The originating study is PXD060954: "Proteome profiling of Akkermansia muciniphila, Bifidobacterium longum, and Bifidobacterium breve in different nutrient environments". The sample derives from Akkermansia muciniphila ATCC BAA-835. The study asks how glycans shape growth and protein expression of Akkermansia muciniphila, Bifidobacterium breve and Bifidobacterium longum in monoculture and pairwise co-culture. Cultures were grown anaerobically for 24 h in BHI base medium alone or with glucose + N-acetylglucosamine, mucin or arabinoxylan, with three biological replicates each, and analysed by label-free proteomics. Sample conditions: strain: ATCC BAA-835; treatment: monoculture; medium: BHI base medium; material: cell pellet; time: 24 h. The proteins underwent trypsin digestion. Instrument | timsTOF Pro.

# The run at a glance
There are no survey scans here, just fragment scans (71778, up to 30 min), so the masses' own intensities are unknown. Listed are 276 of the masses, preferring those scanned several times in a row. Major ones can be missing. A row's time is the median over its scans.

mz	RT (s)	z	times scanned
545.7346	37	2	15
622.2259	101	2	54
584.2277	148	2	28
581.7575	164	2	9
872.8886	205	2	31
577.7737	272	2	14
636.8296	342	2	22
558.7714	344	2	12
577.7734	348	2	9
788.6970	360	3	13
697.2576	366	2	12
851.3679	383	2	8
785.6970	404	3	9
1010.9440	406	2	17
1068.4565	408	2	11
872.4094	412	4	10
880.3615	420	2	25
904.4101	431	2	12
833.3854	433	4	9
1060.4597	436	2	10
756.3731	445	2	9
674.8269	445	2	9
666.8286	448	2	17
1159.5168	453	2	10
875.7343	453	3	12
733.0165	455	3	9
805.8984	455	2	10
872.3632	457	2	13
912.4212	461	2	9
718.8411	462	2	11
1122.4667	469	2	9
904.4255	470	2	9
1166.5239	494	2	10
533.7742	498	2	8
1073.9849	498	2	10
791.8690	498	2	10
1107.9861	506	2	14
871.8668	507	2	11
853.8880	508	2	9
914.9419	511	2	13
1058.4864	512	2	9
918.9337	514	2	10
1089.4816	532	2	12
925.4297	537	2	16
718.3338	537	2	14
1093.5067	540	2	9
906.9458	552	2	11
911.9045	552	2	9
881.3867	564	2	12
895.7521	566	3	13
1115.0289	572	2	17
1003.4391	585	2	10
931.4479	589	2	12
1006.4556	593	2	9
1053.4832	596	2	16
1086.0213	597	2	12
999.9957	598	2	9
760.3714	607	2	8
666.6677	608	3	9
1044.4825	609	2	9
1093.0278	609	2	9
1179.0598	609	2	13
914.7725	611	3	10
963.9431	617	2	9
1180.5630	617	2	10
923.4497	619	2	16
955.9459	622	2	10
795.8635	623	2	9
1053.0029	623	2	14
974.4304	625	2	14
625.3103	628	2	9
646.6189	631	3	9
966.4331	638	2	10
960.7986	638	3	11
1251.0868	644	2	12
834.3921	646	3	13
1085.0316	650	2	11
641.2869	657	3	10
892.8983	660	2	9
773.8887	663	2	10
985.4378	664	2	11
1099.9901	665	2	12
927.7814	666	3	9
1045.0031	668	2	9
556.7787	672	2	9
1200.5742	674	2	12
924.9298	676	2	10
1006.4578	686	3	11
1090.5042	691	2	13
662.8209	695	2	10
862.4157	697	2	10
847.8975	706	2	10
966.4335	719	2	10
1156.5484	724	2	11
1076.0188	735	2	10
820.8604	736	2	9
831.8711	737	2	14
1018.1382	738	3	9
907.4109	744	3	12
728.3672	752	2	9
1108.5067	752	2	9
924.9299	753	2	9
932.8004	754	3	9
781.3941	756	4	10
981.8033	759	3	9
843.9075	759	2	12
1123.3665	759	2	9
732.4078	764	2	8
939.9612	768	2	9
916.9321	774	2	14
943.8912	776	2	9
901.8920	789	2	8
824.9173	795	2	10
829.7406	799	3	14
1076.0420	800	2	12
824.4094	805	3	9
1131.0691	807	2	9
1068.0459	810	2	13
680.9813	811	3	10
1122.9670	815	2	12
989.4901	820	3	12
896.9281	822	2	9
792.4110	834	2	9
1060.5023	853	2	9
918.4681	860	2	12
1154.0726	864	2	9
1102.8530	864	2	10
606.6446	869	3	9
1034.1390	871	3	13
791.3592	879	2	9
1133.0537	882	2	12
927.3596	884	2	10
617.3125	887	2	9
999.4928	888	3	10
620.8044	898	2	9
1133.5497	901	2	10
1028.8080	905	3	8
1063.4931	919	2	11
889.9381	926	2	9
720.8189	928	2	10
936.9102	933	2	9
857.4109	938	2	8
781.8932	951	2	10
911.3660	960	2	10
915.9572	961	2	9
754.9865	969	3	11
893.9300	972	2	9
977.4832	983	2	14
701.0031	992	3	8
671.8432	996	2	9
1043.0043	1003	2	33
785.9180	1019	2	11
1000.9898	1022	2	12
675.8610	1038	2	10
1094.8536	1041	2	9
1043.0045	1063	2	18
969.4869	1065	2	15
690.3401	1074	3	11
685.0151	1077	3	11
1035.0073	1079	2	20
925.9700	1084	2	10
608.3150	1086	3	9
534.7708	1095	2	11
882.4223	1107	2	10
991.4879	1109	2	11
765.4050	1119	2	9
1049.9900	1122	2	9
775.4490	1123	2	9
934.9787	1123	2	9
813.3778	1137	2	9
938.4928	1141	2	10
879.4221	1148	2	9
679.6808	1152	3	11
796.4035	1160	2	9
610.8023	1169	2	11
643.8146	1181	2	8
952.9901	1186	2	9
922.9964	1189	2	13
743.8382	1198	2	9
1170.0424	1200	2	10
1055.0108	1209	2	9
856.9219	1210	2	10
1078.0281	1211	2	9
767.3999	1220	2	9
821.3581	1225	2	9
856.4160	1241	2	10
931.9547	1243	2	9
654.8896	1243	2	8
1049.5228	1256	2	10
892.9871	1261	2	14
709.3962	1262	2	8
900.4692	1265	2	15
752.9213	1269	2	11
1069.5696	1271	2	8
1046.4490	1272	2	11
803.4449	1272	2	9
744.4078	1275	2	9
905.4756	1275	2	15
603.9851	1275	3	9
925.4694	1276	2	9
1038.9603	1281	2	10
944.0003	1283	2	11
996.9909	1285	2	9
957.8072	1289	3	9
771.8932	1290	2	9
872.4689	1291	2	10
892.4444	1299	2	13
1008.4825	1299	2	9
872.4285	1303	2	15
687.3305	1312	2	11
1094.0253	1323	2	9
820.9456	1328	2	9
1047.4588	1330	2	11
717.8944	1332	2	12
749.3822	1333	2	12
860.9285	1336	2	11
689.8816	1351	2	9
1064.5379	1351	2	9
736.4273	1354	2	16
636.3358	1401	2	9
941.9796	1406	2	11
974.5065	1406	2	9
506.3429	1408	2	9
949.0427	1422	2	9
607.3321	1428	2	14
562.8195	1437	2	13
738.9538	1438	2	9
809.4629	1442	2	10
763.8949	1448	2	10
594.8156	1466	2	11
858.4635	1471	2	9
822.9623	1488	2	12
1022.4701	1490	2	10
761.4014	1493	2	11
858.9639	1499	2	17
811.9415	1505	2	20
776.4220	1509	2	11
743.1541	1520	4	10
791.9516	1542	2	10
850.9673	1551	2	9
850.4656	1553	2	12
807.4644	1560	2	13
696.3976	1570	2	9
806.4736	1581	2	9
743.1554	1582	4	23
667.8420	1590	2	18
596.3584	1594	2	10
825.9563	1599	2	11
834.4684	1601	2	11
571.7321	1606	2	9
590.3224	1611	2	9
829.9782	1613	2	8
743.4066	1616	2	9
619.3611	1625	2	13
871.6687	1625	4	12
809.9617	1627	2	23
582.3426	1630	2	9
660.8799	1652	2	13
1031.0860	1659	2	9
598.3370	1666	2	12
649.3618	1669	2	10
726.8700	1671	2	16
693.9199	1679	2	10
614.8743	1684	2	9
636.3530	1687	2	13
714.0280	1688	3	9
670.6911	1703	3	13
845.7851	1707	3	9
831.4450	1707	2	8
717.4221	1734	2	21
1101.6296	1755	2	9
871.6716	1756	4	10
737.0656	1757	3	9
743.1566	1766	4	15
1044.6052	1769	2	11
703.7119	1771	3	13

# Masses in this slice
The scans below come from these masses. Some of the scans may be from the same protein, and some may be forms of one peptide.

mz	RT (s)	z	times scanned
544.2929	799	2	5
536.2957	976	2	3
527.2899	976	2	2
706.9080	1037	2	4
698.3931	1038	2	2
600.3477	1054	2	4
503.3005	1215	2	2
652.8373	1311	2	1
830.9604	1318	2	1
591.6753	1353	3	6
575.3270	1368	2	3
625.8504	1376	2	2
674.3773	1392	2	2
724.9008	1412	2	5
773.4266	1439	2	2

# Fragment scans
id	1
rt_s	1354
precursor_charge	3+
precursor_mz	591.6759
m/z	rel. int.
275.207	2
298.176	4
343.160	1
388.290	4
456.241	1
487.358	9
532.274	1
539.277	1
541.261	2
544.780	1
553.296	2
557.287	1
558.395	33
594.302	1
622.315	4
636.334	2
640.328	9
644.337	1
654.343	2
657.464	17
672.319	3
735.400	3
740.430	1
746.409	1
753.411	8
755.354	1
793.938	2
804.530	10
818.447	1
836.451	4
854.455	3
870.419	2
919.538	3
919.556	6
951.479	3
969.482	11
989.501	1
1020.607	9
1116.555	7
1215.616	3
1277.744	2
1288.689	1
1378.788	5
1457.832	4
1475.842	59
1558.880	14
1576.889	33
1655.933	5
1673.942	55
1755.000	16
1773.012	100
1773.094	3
Interpretation: VPTPTGSLTDFVAVLKK
ID confidence: 99%
Source protein: Glyceraldehyde-3-phosphate dehydrogenase (Amuc_1417, B2UKW7)
Peak annotations: {"275.207": "y2", "388.290": "y3", "487.358": "y4", "558.395": "y5", "657.464": "y6", "804.530": "y7", "919.556": "y8", "1020.607": "y9", "1277.744": "y12", "1378.788": "y13", "1475.842": "y14", "1576.889": "y15", "1673.942": "y16", "298.176": "b3", "553.296": "b6", "640.328": "b7", "753.411": "b8", "854.455": "b9", "969.482": "b10", "1116.555": "b11", "1215.616": "b12", "1457.832": "y14-H2O", "1558.880": "y15-H2O", "1655.933": "y16-H2O", "622.315": "b7-H2O", "735.400": "b8-H2O", "836.451": "b9-H2O", "951.479": "b10-H2O", "1773.012": "parent", "343.160": "internal-PTGS", "456.241": "internal-PTGSL", "541.261": "internal-PTPTGS", "557.287": "internal-PTGSLT"}

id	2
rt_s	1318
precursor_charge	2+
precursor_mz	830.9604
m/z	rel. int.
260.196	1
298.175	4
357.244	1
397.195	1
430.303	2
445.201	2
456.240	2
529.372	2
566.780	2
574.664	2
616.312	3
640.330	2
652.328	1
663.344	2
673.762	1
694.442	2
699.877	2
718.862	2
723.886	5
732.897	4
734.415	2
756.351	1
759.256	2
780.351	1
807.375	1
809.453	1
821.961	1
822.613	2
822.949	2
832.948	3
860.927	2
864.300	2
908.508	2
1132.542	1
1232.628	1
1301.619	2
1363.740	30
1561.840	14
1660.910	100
Interpretation: no reliable match

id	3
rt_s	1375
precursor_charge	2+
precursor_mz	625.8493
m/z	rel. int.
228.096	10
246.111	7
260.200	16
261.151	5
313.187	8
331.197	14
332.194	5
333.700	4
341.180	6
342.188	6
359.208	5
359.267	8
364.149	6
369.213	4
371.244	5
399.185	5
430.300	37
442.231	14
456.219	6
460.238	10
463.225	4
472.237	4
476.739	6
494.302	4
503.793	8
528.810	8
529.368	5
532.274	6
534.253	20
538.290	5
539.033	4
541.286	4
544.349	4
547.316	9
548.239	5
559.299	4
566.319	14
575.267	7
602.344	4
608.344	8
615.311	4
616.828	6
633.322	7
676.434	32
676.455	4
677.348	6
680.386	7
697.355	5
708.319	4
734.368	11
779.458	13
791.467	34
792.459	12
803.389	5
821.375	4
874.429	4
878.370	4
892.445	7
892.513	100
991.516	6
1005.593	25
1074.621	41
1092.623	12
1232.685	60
Interpretation: TGSLTDFVAVLK
ID confidence: 99%
Source protein: Glyceraldehyde-3-phosphate dehydrogenase (Amuc_1417, B2UKW7)
Peak annotations: {"260.200": "y2", "359.267": "y3", "430.300": "y4", "529.368": "y5", "676.434": "y6", "791.467": "y7", "892.513": "y8", "1005.593": "y9", "1092.623": "y10", "246.111": "b3", "460.238": "b5", "575.267": "b6", "892.445": "b9", "991.516": "b10", "494.302": "y9-H2O 2+", "1074.621": "y10-H2O", "566.319": "y11-H2O 2+", "228.096": "b3-H2O", "341.180": "b4-H2O", "442.231": "b5-H2O", "803.389": "b8-H2O", "874.429": "b9-H2O", "364.149": "internal-TDF"}

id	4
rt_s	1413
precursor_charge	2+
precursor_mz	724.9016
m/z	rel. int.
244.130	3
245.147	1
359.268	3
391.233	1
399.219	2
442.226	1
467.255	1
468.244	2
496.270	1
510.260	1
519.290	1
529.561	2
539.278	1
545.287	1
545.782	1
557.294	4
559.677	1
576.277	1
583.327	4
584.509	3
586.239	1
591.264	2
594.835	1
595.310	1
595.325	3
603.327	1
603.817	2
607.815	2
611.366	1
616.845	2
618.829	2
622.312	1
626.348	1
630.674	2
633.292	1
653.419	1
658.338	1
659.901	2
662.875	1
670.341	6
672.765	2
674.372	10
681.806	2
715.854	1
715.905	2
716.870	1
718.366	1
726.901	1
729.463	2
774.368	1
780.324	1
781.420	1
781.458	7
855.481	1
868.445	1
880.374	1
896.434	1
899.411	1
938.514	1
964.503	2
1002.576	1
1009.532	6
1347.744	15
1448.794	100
Interpretation: TPTGSLTDFVAVLK
ID confidence: 45%
Source protein: Glyceraldehyde-3-phosphate dehydrogenase (Amuc_1417, B2UKW7), if the peptide is right
Peak annotations: {"359.268": "y3", "1347.744": "y13", "674.372": "y13 2+", "557.294": "b6", "658.338": "b7", "616.845": "y12-H2O 2+", "539.278": "b6-H2O", "715.905": "parent-H2O 2+", "1448.794": "parent"}

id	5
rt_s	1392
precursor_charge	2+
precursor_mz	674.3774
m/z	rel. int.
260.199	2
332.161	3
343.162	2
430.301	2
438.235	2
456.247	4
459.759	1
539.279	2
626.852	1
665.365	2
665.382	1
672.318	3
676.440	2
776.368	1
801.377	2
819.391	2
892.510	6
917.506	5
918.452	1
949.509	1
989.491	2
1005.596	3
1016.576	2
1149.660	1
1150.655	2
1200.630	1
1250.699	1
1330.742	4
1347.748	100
Against scan 3, this peptide measures about 97.06 Da heavier. Shared peaks include scan 3's y2, y4, y6, y8 and y9. Shifted by that mass: scan 3's b3 to 343.162 (b4 here), b6 to 672.318 (b7 here), b9 to 989.491 (b10 here).
Interpretation: PTGSLTDFVAVLK
ID confidence: 99%
Source protein: Glyceraldehyde-3-phosphate dehydrogenase (Amuc_1417, B2UKW7)
Peak annotations: {"260.199": "y2", "430.301": "y4", "676.440": "y6", "892.510": "y8", "1005.596": "y9", "1149.660": "y11", "1250.699": "y12", "343.162": "b4", "456.247": "b5", "672.318": "b7", "819.391": "b8", "918.452": "b9", "989.491": "b10", "438.235": "b5-H2O", "539.279": "b6-H2O", "801.377": "b8-H2O", "665.382": "parent-H2O 2+", "1347.748": "parent", "1150.655": "y11 13C"}

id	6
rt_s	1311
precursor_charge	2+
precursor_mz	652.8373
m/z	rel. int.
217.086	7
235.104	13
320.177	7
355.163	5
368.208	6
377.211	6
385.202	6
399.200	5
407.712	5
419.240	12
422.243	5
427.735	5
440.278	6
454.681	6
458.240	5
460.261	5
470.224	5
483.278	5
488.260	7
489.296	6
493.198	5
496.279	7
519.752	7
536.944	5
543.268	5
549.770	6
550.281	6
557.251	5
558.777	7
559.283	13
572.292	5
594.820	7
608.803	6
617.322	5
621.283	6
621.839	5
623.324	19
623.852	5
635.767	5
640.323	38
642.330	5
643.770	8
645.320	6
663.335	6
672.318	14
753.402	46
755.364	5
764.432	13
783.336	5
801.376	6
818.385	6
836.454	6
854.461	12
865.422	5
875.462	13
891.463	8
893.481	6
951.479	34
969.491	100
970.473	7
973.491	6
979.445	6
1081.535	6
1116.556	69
Against scan 1, this peptide measures about 468.35 Da lighter. Shared peaks include that scan's b7, b8, b9, b10 and b11.
Interpretation: VPTPTGSLTDFVA
ID confidence: 95%
Source protein: Glyceraldehyde-3-phosphate dehydrogenase (Amuc_1417, B2UKW7)
Peak annotations: {"496.279": "b5", "640.323": "b7", "753.402": "b8", "854.461": "b9", "969.491": "b10", "1116.556": "b11", "377.211": "b4-H2O", "836.454": "b9-H2O", "951.479": "b10-H2O"}

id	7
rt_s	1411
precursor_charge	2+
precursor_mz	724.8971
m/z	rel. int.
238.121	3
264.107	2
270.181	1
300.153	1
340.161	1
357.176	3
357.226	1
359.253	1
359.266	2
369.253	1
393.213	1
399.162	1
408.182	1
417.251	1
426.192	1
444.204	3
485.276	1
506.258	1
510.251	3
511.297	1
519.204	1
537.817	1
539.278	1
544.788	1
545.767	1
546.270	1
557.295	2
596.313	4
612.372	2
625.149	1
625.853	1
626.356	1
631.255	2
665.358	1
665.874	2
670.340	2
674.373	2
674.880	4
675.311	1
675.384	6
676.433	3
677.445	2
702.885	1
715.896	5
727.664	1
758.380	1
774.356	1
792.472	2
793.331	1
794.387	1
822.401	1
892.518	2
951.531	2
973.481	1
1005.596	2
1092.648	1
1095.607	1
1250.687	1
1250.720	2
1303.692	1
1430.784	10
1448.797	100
Against scan 5, this peptide measures about 101.04 Da heavier. Recurring here: that scan's y6, y8, y9 and y12. Moved by the same mass: scan 5's b4 to 444.204 (b5 here), b5 to 557.295 (b6 here).
Interpretation: TPTGSLTDFVAVLK
ID confidence: 90%
Source protein: Glyceraldehyde-3-phosphate dehydrogenase (Amuc_1417, B2UKW7)
Peak annotations: {"359.266": "y3", "676.433": "y6", "892.518": "y8", "1005.596": "y9", "1092.648": "y10", "1250.687": "y12", "625.853": "y12 2+", "674.373": "y13 2+", "300.153": "b3", "357.176": "b4", "444.204": "b5", "557.295": "b6", "537.817": "y10-H2O 2+", "665.874": "y13-NH3 2+", "426.192": "b5-H2O", "539.278": "b6-H2O", "715.896": "parent-H2O 2+", "1448.797": "parent", "626.356": "y12 2+ 13C"}

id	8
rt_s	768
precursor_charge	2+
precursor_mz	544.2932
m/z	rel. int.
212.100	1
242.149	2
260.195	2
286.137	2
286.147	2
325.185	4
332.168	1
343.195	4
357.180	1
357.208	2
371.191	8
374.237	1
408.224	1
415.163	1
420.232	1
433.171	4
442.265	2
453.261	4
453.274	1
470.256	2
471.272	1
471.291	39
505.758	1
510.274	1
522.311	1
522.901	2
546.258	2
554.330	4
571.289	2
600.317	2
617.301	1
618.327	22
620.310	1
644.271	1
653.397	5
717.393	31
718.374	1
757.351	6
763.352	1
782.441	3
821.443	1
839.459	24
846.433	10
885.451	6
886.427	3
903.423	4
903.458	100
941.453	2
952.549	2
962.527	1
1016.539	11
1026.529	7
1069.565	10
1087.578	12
Interpretation: AIGEVM[+15.9949]PNLK
ID confidence: 99%
Source protein: Glyceraldehyde-3-phosphate dehydrogenase (Amuc_1417, B2UKW7)
Peak annotations: {"260.195": "y2", "374.237": "y3", "471.291": "y4", "618.327": "y5", "717.393": "y6", "846.433": "y7", "903.458": "y8", "1016.539": "y9", "242.149": "b3", "371.191": "b4", "470.256": "b5", "617.301": "b6", "357.208": "y3-NH3", "554.330": "y5-CH4SO", "653.397": "y6-CH4SO", "782.441": "y7-CH4SO", "839.459": "y8-CH4SO", "885.451": "y8-H2O", "886.427": "y8-NH3", "343.195": "a4", "442.265": "a5", "1087.578": "parent", "286.137": "internal-GEV", "325.185": "internal-PNL", "433.171": "internal-GEVM[+15.9949]"}

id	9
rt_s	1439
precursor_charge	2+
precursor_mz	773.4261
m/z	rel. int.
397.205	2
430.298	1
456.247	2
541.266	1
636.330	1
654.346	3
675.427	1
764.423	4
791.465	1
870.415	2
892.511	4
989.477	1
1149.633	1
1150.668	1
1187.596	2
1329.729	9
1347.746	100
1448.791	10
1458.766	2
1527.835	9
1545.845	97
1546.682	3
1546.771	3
Compared with scan 7, this peptide measures about 97.06 Da heavier. The peaks in common include that scan's y8. Moved by the same mass: that scan's b3 to 397.205 (b4 here), b5 to 541.266 (b6 here), b6 to 654.346 (b7 here), y12 to 1347.746 (y13 here).
Interpretation: PTPTGSLTDFVAVLK
ID confidence: 99%
Source protein: Glyceraldehyde-3-phosphate dehydrogenase (Amuc_1417, B2UKW7)
Peak annotations: {"430.298": "y4", "791.465": "y7", "892.511": "y8", "1149.633": "y11", "1347.746": "y13", "1448.791": "y14", "397.205": "b4", "541.266": "b6", "654.346": "b7", "870.415": "b9", "1187.596": "b12", "1329.729": "y13-H2O", "636.330": "b7-H2O", "764.423": "parent-H2O 2+", "1545.845": "parent", "456.247": "internal-PTGSL"}

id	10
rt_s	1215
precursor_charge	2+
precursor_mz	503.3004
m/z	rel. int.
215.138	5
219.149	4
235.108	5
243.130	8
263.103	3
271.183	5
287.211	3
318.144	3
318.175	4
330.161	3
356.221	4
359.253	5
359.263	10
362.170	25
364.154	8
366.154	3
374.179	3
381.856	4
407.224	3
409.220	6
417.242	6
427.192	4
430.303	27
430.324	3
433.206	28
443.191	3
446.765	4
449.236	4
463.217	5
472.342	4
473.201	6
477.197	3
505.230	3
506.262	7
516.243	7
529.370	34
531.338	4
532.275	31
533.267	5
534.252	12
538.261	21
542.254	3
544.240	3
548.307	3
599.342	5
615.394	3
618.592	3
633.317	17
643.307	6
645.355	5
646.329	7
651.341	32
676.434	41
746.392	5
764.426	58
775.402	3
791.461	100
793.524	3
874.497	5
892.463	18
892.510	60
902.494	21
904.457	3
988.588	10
Against scan 3, this peptide measures about 245.10 Da lighter. The peaks in common include that scan's y3, y4, y5, y6, y7 and y8. Shifted by that mass: that scan's b5 to 215.138 (b2 here), b6 to 330.161 (b3 here).
Interpretation: LTDFVAVLK
ID confidence: 99%
Source protein: Glyceraldehyde-3-phosphate dehydrogenase (Amuc_1417, B2UKW7)
Peak annotations: {"359.263": "y3", "430.303": "y4", "529.370": "y5", "676.434": "y6", "791.461": "y7", "892.510": "y8", "446.765": "y8 2+", "215.138": "b2", "330.161": "b3", "746.392": "b7", "874.497": "y8-H2O", "362.170": "internal-DFV", "433.206": "internal-DFVA", "463.217": "internal-TDFV"}

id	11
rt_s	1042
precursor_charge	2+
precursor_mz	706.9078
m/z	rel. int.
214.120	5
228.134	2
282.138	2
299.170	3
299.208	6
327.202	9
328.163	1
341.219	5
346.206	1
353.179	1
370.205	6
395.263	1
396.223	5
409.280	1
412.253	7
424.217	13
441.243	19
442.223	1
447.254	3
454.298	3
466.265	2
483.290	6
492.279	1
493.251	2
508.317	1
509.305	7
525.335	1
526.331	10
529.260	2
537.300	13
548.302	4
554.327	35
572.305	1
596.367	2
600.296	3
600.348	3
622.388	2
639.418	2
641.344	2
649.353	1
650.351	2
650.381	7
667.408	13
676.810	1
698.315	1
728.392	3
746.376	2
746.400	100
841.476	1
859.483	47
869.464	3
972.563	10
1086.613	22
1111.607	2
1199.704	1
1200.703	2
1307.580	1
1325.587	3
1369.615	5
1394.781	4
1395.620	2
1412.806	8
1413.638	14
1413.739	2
Interpretation: AAAINIIPTTTGAAK
ID confidence: 99%
Source protein: Glyceraldehyde-3-phosphate dehydrogenase (Amuc_1417, B2UKW7)
Peak annotations: {"346.206": "y4", "447.254": "y5", "548.302": "y6", "649.353": "y7", "746.400": "y8", "859.483": "y9", "972.563": "y10", "1086.613": "y11", "1199.704": "y12", "600.348": "y12 2+", "214.120": "b3", "327.202": "b4", "441.243": "b5", "554.327": "b6", "667.408": "b7", "728.392": "y8-H2O", "841.476": "y9-H2O", "424.217": "b5-NH3", "537.300": "b6-NH3", "650.381": "b7-NH3", "299.208": "a4", "526.331": "a6", "639.418": "a7", "1412.806": "parent", "228.134": "internal-IN", "299.170": "internal-AIN", "341.219": "internal-INI", "370.205": "internal-AAIN", "412.253": "internal-AINI", "454.298": "internal-INII", "529.260": "internal-PTTTGA", "1200.703": "y12 13C"}

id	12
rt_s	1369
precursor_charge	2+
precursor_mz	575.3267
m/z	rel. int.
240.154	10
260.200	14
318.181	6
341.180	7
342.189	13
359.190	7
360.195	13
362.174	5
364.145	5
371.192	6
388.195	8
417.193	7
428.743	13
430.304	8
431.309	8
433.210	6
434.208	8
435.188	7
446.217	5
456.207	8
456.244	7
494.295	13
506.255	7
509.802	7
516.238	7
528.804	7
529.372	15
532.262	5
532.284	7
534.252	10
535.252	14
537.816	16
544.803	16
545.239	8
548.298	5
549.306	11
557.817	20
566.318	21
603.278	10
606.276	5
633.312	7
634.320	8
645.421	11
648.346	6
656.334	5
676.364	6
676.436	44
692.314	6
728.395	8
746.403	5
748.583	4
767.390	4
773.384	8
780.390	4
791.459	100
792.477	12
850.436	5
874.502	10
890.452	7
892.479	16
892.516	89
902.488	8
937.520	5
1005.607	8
Against scan 3, this peptide measures about 101.05 Da lighter. The peaks in common include that scan's y2, y4, y5, y6, y7, y8 and y9. Shifted by that mass: scan 3's b5 to 359.190 (b4 here), b10 to 890.452 (b9 here).
Interpretation: GSLTDFVAVLK
ID confidence: 99%
Source protein: Glyceraldehyde-3-phosphate dehydrogenase (Amuc_1417, B2UKW7)
Peak annotations: {"260.200": "y2", "430.304": "y4", "529.372": "y5", "676.436": "y6", "791.459": "y7", "892.516": "y8", "1005.607": "y9", "359.190": "b4", "890.452": "b9", "874.502": "y8-H2O", "494.295": "y9-H2O 2+", "537.816": "y10-H2O 2+", "341.180": "b4-H2O", "456.207": "b5-H2O", "603.278": "b6-H2O", "773.384": "b8-H2O", "566.318": "parent-H2O 2+", "318.181": "internal-FVA", "362.174": "internal-DFV", "433.210": "internal-DFVA"}

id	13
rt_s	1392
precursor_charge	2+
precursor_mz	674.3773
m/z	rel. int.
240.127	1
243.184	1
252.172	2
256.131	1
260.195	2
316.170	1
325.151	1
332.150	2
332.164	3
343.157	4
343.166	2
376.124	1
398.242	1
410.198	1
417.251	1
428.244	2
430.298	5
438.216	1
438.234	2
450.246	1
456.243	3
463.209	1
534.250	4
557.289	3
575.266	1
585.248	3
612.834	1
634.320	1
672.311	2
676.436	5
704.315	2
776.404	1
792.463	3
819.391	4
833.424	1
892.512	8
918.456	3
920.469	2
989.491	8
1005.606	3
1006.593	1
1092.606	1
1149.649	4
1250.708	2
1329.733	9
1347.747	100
Same precursor as scan 5 and at about the same time. Shared peaks include scan 5's b10, y2, y4, y6, y8, y9, y11 and y12.
Interpretation: PTGSLTDFVAVLK
ID confidence: 99%
Source protein: Glyceraldehyde-3-phosphate dehydrogenase (Amuc_1417, B2UKW7)
Peak annotations: {"260.195": "y2", "430.298": "y4", "676.436": "y6", "892.512": "y8", "1005.606": "y9", "1149.649": "y11", "1250.708": "y12", "256.131": "b3", "343.157": "b4", "456.243": "b5", "557.289": "b6", "672.311": "b7", "819.391": "b8", "918.456": "b9", "989.491": "b10", "325.151": "b4-H2O", "438.234": "b5-H2O", "1347.747": "parent", "417.251": "internal-FVAV"}

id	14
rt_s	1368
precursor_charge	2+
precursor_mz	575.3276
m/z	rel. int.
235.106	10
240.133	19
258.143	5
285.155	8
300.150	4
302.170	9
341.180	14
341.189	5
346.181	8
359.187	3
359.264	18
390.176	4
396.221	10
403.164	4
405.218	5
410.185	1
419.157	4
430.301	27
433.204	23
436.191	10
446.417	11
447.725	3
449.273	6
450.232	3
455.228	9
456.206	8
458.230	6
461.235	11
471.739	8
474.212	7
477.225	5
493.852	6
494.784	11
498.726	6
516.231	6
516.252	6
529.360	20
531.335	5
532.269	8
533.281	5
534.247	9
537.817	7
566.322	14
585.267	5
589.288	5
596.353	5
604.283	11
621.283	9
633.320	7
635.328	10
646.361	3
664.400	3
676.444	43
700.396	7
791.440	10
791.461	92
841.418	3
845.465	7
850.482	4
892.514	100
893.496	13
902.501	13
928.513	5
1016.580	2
The same precursor as scan 12 and at about the same time. Recurring here: scan 12's b4, y4, y5, y6, y7 and y8.
Interpretation: GSLTDFVAVLK
ID confidence: 99%
Source protein: Glyceraldehyde-3-phosphate dehydrogenase (Amuc_1417, B2UKW7)
Peak annotations: {"359.264": "y3", "430.301": "y4", "529.360": "y5", "676.444": "y6", "791.461": "y7", "892.514": "y8", "258.143": "b3", "359.187": "b4", "474.212": "b5", "621.283": "b6", "494.784": "y9-NH3 2+", "537.817": "y10-H2O 2+", "240.133": "b3-H2O", "341.180": "b4-H2O", "456.206": "b5-H2O", "566.322": "parent-H2O 2+", "302.170": "internal-SLT", "433.204": "internal-DFVA"}

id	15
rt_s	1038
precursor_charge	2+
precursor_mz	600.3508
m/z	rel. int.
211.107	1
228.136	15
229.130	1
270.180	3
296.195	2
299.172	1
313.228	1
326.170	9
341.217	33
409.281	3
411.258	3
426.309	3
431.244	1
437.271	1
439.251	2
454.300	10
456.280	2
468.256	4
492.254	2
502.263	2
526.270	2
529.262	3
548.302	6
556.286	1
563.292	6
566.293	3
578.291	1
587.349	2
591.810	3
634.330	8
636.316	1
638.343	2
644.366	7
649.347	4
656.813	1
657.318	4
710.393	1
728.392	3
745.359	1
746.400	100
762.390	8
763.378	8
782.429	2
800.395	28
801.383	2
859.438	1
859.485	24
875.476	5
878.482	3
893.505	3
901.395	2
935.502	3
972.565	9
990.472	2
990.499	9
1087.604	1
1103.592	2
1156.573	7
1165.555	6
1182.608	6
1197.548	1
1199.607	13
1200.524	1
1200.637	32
Compared with scan 11, the neutral mass is about 213.11 Da lighter. Recurring here: scan 11's y6, y7, y8, y9 and y10. Shifted by that mass: scan 11's b5 to 228.136 (b2 here), b6 to 341.217 (b3 here), b7 to 454.300 (b4 here).
Interpretation: INIIPTTTGAAK
ID confidence: 90%
Source protein: Glyceraldehyde-3-phosphate dehydrogenase (Amuc_1417, B2UKW7)
Peak annotations: {"548.302": "y6", "649.347": "y7", "746.400": "y8", "859.485": "y9", "972.565": "y10", "228.136": "b2", "341.217": "b3", "454.300": "b4", "728.392": "y8-H2O", "211.107": "b2-NH3", "437.271": "b4-NH3", "893.505": "b9-H2O", "426.309": "a4", "529.262": "internal-PTTTGA"}

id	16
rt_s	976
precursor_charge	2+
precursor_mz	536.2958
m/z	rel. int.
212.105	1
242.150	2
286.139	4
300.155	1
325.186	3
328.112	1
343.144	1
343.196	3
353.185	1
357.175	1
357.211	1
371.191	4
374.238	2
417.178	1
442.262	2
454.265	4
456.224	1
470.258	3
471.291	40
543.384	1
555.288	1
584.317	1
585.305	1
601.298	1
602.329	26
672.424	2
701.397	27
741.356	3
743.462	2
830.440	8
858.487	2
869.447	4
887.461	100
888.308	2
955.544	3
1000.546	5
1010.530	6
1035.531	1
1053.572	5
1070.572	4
Relative to scan 8, this peptide measures about 15.99 Da lighter. The peaks in common include scan 8's b3, b4, b5, y3 and y4. Shifted by that mass: that scan's b6 to 601.298, y5 to 602.329, y6 to 701.397, y7 to 830.440, y8 to 887.461.
Interpretation: AIGEVMPNLK
ID confidence: 99%
Source protein: Glyceraldehyde-3-phosphate dehydrogenase (Amuc_1417, B2UKW7)
Peak annotations: {"374.238": "y3", "471.291": "y4", "602.329": "y5", "701.397": "y6", "830.440": "y7", "887.461": "y8", "1000.546": "y9", "242.150": "b3", "371.191": "b4", "470.258": "b5", "601.298": "b6", "357.211": "y3-NH3", "454.265": "y4-NH3", "585.305": "y5-NH3", "869.447": "y8-H2O", "343.196": "a4", "442.262": "a5", "286.139": "internal-GEV", "300.155": "internal-IGE", "325.186": "internal-PNL", "343.144": "internal-MPN", "417.178": "internal-GEVM", "456.224": "internal-MPNL"}
Further peaks fit a co-eluting peptide: DPDAEALLVK/2 at m/z 535.79, with b3 328.112, y5 543.384, y6 672.424, y7 743.462, y8 858.487, y9 955.544

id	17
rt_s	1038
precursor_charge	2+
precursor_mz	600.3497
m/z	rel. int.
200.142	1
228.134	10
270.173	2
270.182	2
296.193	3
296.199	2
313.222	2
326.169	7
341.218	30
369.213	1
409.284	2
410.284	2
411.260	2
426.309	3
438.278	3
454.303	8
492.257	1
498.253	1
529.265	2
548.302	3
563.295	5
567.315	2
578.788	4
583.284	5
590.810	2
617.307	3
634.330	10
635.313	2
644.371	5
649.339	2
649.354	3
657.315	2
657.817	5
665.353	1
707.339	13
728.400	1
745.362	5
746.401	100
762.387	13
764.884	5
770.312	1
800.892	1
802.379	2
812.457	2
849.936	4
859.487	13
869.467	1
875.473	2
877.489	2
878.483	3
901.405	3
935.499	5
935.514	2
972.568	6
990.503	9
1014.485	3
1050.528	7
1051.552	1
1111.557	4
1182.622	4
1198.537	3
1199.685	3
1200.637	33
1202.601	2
The same precursor as scan 15 and at about the same time. Recurring here: that scan's b2, b3, b4, y6, y7, y8, y9 and y10.
Interpretation: INIIPTTTGAAK
ID confidence: 90%
Source protein: Glyceraldehyde-3-phosphate dehydrogenase (Amuc_1417, B2UKW7)
Peak annotations: {"548.302": "y6", "649.354": "y7", "746.401": "y8", "859.487": "y9", "972.568": "y10", "228.134": "b2", "341.218": "b3", "454.303": "b4", "728.400": "y8-H2O", "200.142": "a2", "313.222": "a3", "426.309": "a4"}

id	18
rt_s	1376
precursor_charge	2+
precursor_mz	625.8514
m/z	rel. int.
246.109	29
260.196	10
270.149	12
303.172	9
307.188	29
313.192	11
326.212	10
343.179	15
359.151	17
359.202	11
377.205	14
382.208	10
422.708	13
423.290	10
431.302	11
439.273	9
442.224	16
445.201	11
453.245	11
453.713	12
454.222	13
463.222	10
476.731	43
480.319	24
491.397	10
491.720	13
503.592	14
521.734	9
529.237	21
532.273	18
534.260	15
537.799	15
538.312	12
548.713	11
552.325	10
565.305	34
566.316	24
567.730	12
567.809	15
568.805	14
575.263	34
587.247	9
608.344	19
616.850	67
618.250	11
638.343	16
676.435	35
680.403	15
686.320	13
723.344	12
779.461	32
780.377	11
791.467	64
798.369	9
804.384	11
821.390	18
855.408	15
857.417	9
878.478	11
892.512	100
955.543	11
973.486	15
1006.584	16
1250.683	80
The same precursor as scan 3 and at about the same time. Shared peaks include scan 3's b3, b6, y2, y6, y7 and y8.
Interpretation: TGSLTDFVAVLK
ID confidence: 99%
Source protein: Glyceraldehyde-3-phosphate dehydrogenase (Amuc_1417, B2UKW7)
Peak annotations: {"260.196": "y2", "676.435": "y6", "791.467": "y7", "892.512": "y8", "246.109": "b3", "575.263": "b6", "821.390": "b8", "566.316": "y11-H2O 2+", "442.224": "b5-H2O", "973.486": "b10-H2O", "616.850": "parent-H2O 2+"}

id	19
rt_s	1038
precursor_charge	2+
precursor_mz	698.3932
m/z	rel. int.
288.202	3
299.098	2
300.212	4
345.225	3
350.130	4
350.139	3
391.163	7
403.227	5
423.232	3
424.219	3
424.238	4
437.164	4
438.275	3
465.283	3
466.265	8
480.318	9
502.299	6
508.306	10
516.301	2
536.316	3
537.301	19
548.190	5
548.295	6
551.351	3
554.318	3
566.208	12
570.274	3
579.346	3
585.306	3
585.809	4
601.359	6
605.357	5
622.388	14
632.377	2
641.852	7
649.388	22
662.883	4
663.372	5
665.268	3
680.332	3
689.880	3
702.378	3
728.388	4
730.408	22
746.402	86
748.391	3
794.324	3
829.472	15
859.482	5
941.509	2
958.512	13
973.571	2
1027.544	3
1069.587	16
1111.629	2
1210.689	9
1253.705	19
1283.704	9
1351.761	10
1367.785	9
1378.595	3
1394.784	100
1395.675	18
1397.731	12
Compared with scan 11, this peptide measures about 17.03 Da lighter. The peaks in common include scan 11's y6, y8 and y9. Moved by the same mass: that scan's b5 to 424.219, b6 to 537.301, y11 to 1069.587.
Interpretation: AAAIN[-17.0265]IIPTTTGAAK
ID confidence: 70%
Source protein: Glyceraldehyde-3-phosphate dehydrogenase (Amuc_1417, B2UKW7), if the peptide is right
Peak annotations: {"548.295": "y6", "746.402": "y8", "859.482": "y9", "1069.587": "y11", "1253.705": "y13", "662.883": "y14 2+", "424.219": "b5", "537.301": "b6", "728.388": "y8-H2O", "632.377": "b7-H2O", "730.408": "b8-NH3", "689.880": "parent-NH3 2+"}

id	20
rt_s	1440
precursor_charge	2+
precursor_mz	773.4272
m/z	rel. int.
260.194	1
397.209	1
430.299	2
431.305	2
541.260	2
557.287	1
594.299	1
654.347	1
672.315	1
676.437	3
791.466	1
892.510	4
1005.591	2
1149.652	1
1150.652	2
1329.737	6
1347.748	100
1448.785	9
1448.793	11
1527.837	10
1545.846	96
Same precursor as scan 9 and at about the same time. The peaks in common include that scan's b6, b7, y4, y7, y8, y11, y13 and y14.
Interpretation: PTPTGSLTDFVAVLK
ID confidence: 99%
Source protein: Glyceraldehyde-3-phosphate dehydrogenase (Amuc_1417, B2UKW7)
Peak annotations: {"260.194": "y2", "430.299": "y4", "676.437": "y6", "791.466": "y7", "892.510": "y8", "1005.591": "y9", "1149.652": "y11", "1347.748": "y13", "1448.793": "y14", "397.209": "b4", "541.260": "b6", "654.347": "b7", "1329.737": "y13-H2O", "1545.846": "parent"}

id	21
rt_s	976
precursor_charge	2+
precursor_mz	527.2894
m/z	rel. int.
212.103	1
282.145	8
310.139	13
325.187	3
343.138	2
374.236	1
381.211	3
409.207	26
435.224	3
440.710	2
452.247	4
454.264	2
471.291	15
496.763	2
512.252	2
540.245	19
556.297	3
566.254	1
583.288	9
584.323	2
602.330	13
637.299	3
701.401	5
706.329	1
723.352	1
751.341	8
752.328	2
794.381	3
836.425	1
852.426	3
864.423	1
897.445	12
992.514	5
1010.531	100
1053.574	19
Relative to scan 16, this peptide measures about 18.01 Da lighter. The peaks in common include that scan's y3, y4, y5 and y6. Moved by the same mass: that scan's b5 to 452.247, b6 to 583.288.
Interpretation: AIGE[-18.0106]VMPNLK
ID confidence: 85%
Source protein: Glyceraldehyde-3-phosphate dehydrogenase (Amuc_1417, B2UKW7)
Peak annotations: {"374.236": "y3", "471.291": "y4", "602.330": "y5", "701.401": "y6", "435.224": "y8 2+", "452.247": "b5", "583.288": "b6", "794.381": "b8", "454.264": "y4-NH3", "852.426": "y8-NH3", "1053.574": "parent"}

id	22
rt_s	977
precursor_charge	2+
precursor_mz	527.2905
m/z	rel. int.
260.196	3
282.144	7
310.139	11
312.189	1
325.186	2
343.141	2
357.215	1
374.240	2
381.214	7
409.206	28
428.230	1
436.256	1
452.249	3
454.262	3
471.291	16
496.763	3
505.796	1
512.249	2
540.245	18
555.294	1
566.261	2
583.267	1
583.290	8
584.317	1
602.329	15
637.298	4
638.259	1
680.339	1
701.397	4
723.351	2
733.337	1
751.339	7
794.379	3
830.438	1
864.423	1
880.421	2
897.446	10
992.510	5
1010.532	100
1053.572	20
Same precursor as scan 21 and at about the same time. Recurring here: scan 21's b5, b6, b8, y3, y4, y5 and y6.
Interpretation: AIGE[-18.0106]VMPNLK
ID confidence: 55%
Source protein: Glyceraldehyde-3-phosphate dehydrogenase (Amuc_1417, B2UKW7), if the peptide is right
Peak annotations: {"260.196": "y2", "374.240": "y3", "471.291": "y4", "602.329": "y5", "701.397": "y6", "452.249": "b5", "583.290": "b6", "680.339": "b7", "794.379": "b8", "357.215": "y3-NH3", "454.262": "y4-NH3", "555.294": "a6", "1053.572": "parent"}

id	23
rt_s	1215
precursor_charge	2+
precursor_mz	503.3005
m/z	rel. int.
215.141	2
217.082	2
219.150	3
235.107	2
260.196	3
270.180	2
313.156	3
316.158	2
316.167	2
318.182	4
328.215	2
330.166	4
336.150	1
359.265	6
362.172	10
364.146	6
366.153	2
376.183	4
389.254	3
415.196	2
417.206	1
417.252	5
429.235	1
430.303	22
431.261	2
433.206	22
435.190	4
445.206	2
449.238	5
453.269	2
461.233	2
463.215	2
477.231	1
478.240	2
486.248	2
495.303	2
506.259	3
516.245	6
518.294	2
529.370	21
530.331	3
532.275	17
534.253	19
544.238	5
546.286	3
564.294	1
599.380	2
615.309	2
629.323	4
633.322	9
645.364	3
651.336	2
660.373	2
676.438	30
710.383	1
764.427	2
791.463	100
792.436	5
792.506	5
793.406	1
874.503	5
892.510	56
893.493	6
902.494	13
The same precursor as scan 10 and at about the same time. The peaks in common include scan 10's b2, b3, y3, y4, y5, y6, y7 and y8.
Interpretation: LTDFVAVLK
ID confidence: 99%
Source protein: Glyceraldehyde-3-phosphate dehydrogenase (Amuc_1417, B2UKW7)
Peak annotations: {"260.196": "y2", "359.265": "y3", "430.303": "y4", "529.370": "y5", "676.438": "y6", "791.463": "y7", "892.510": "y8", "215.141": "b2", "330.166": "b3", "477.231": "b4", "874.503": "y8-H2O", "629.323": "b6-H2O", "449.238": "a4", "217.082": "internal-TD", "270.180": "internal-VAV", "318.182": "internal-FVA", "362.172": "internal-DFV", "417.252": "internal-FVAV", "433.206": "internal-DFVA", "463.215": "internal-TDFV"}

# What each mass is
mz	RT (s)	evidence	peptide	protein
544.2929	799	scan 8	AIGEVM[+15.9949]PNLK	Glyceraldehyde-3-phosphate dehydrogenase (B2UKW7)
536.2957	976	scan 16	AIGEVMPNLK	Glyceraldehyde-3-phosphate dehydrogenase (B2UKW7)
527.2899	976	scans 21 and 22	AIGE[-18.0106]VMPNLK	Glyceraldehyde-3-phosphate dehydrogenase (B2UKW7)
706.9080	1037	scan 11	AAAINIIPTTTGAAK	Glyceraldehyde-3-phosphate dehydrogenase (B2UKW7)
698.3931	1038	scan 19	AAAIN[-17.0265]IIPTTTGAAK (uncertain)	Glyceraldehyde-3-phosphate dehydrogenase (B2UKW7), if the peptide is right
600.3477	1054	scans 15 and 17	INIIPTTTGAAK	Glyceraldehyde-3-phosphate dehydrogenase (B2UKW7)
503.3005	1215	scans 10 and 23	LTDFVAVLK	Glyceraldehyde-3-phosphate dehydrogenase (B2UKW7)
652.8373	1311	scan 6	VPTPTGSLTDFVA	Glyceraldehyde-3-phosphate dehydrogenase (B2UKW7)
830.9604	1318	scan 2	not assigned	-
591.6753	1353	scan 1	VPTPTGSLTDFVAVLKK	Glyceraldehyde-3-phosphate dehydrogenase (B2UKW7)
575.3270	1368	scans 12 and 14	GSLTDFVAVLK	Glyceraldehyde-3-phosphate dehydrogenase (B2UKW7)
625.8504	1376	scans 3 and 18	TGSLTDFVAVLK	Glyceraldehyde-3-phosphate dehydrogenase (B2UKW7)
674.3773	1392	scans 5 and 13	PTGSLTDFVAVLK	Glyceraldehyde-3-phosphate dehydrogenase (B2UKW7)
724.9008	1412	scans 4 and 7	TPTGSLTDFVAVLK	Glyceraldehyde-3-phosphate dehydrogenase (B2UKW7)
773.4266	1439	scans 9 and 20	PTPTGSLTDFVAVLK	Glyceraldehyde-3-phosphate dehydrogenase (B2UKW7)

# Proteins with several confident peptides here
- Scans 1, 3, 5, 6, 7, 8, 9, 10, 11, 12, 13, 14, 15, 16, 17, 18, 20, 21 and 23: 11 peptides of Glyceraldehyde-3-phosphate dehydrogenase (Amuc_1417, B2UKW7). These scans cover residues 199-223 and 233-249 of its 341 residues. Scans 4, 19 and 22 may belong here too.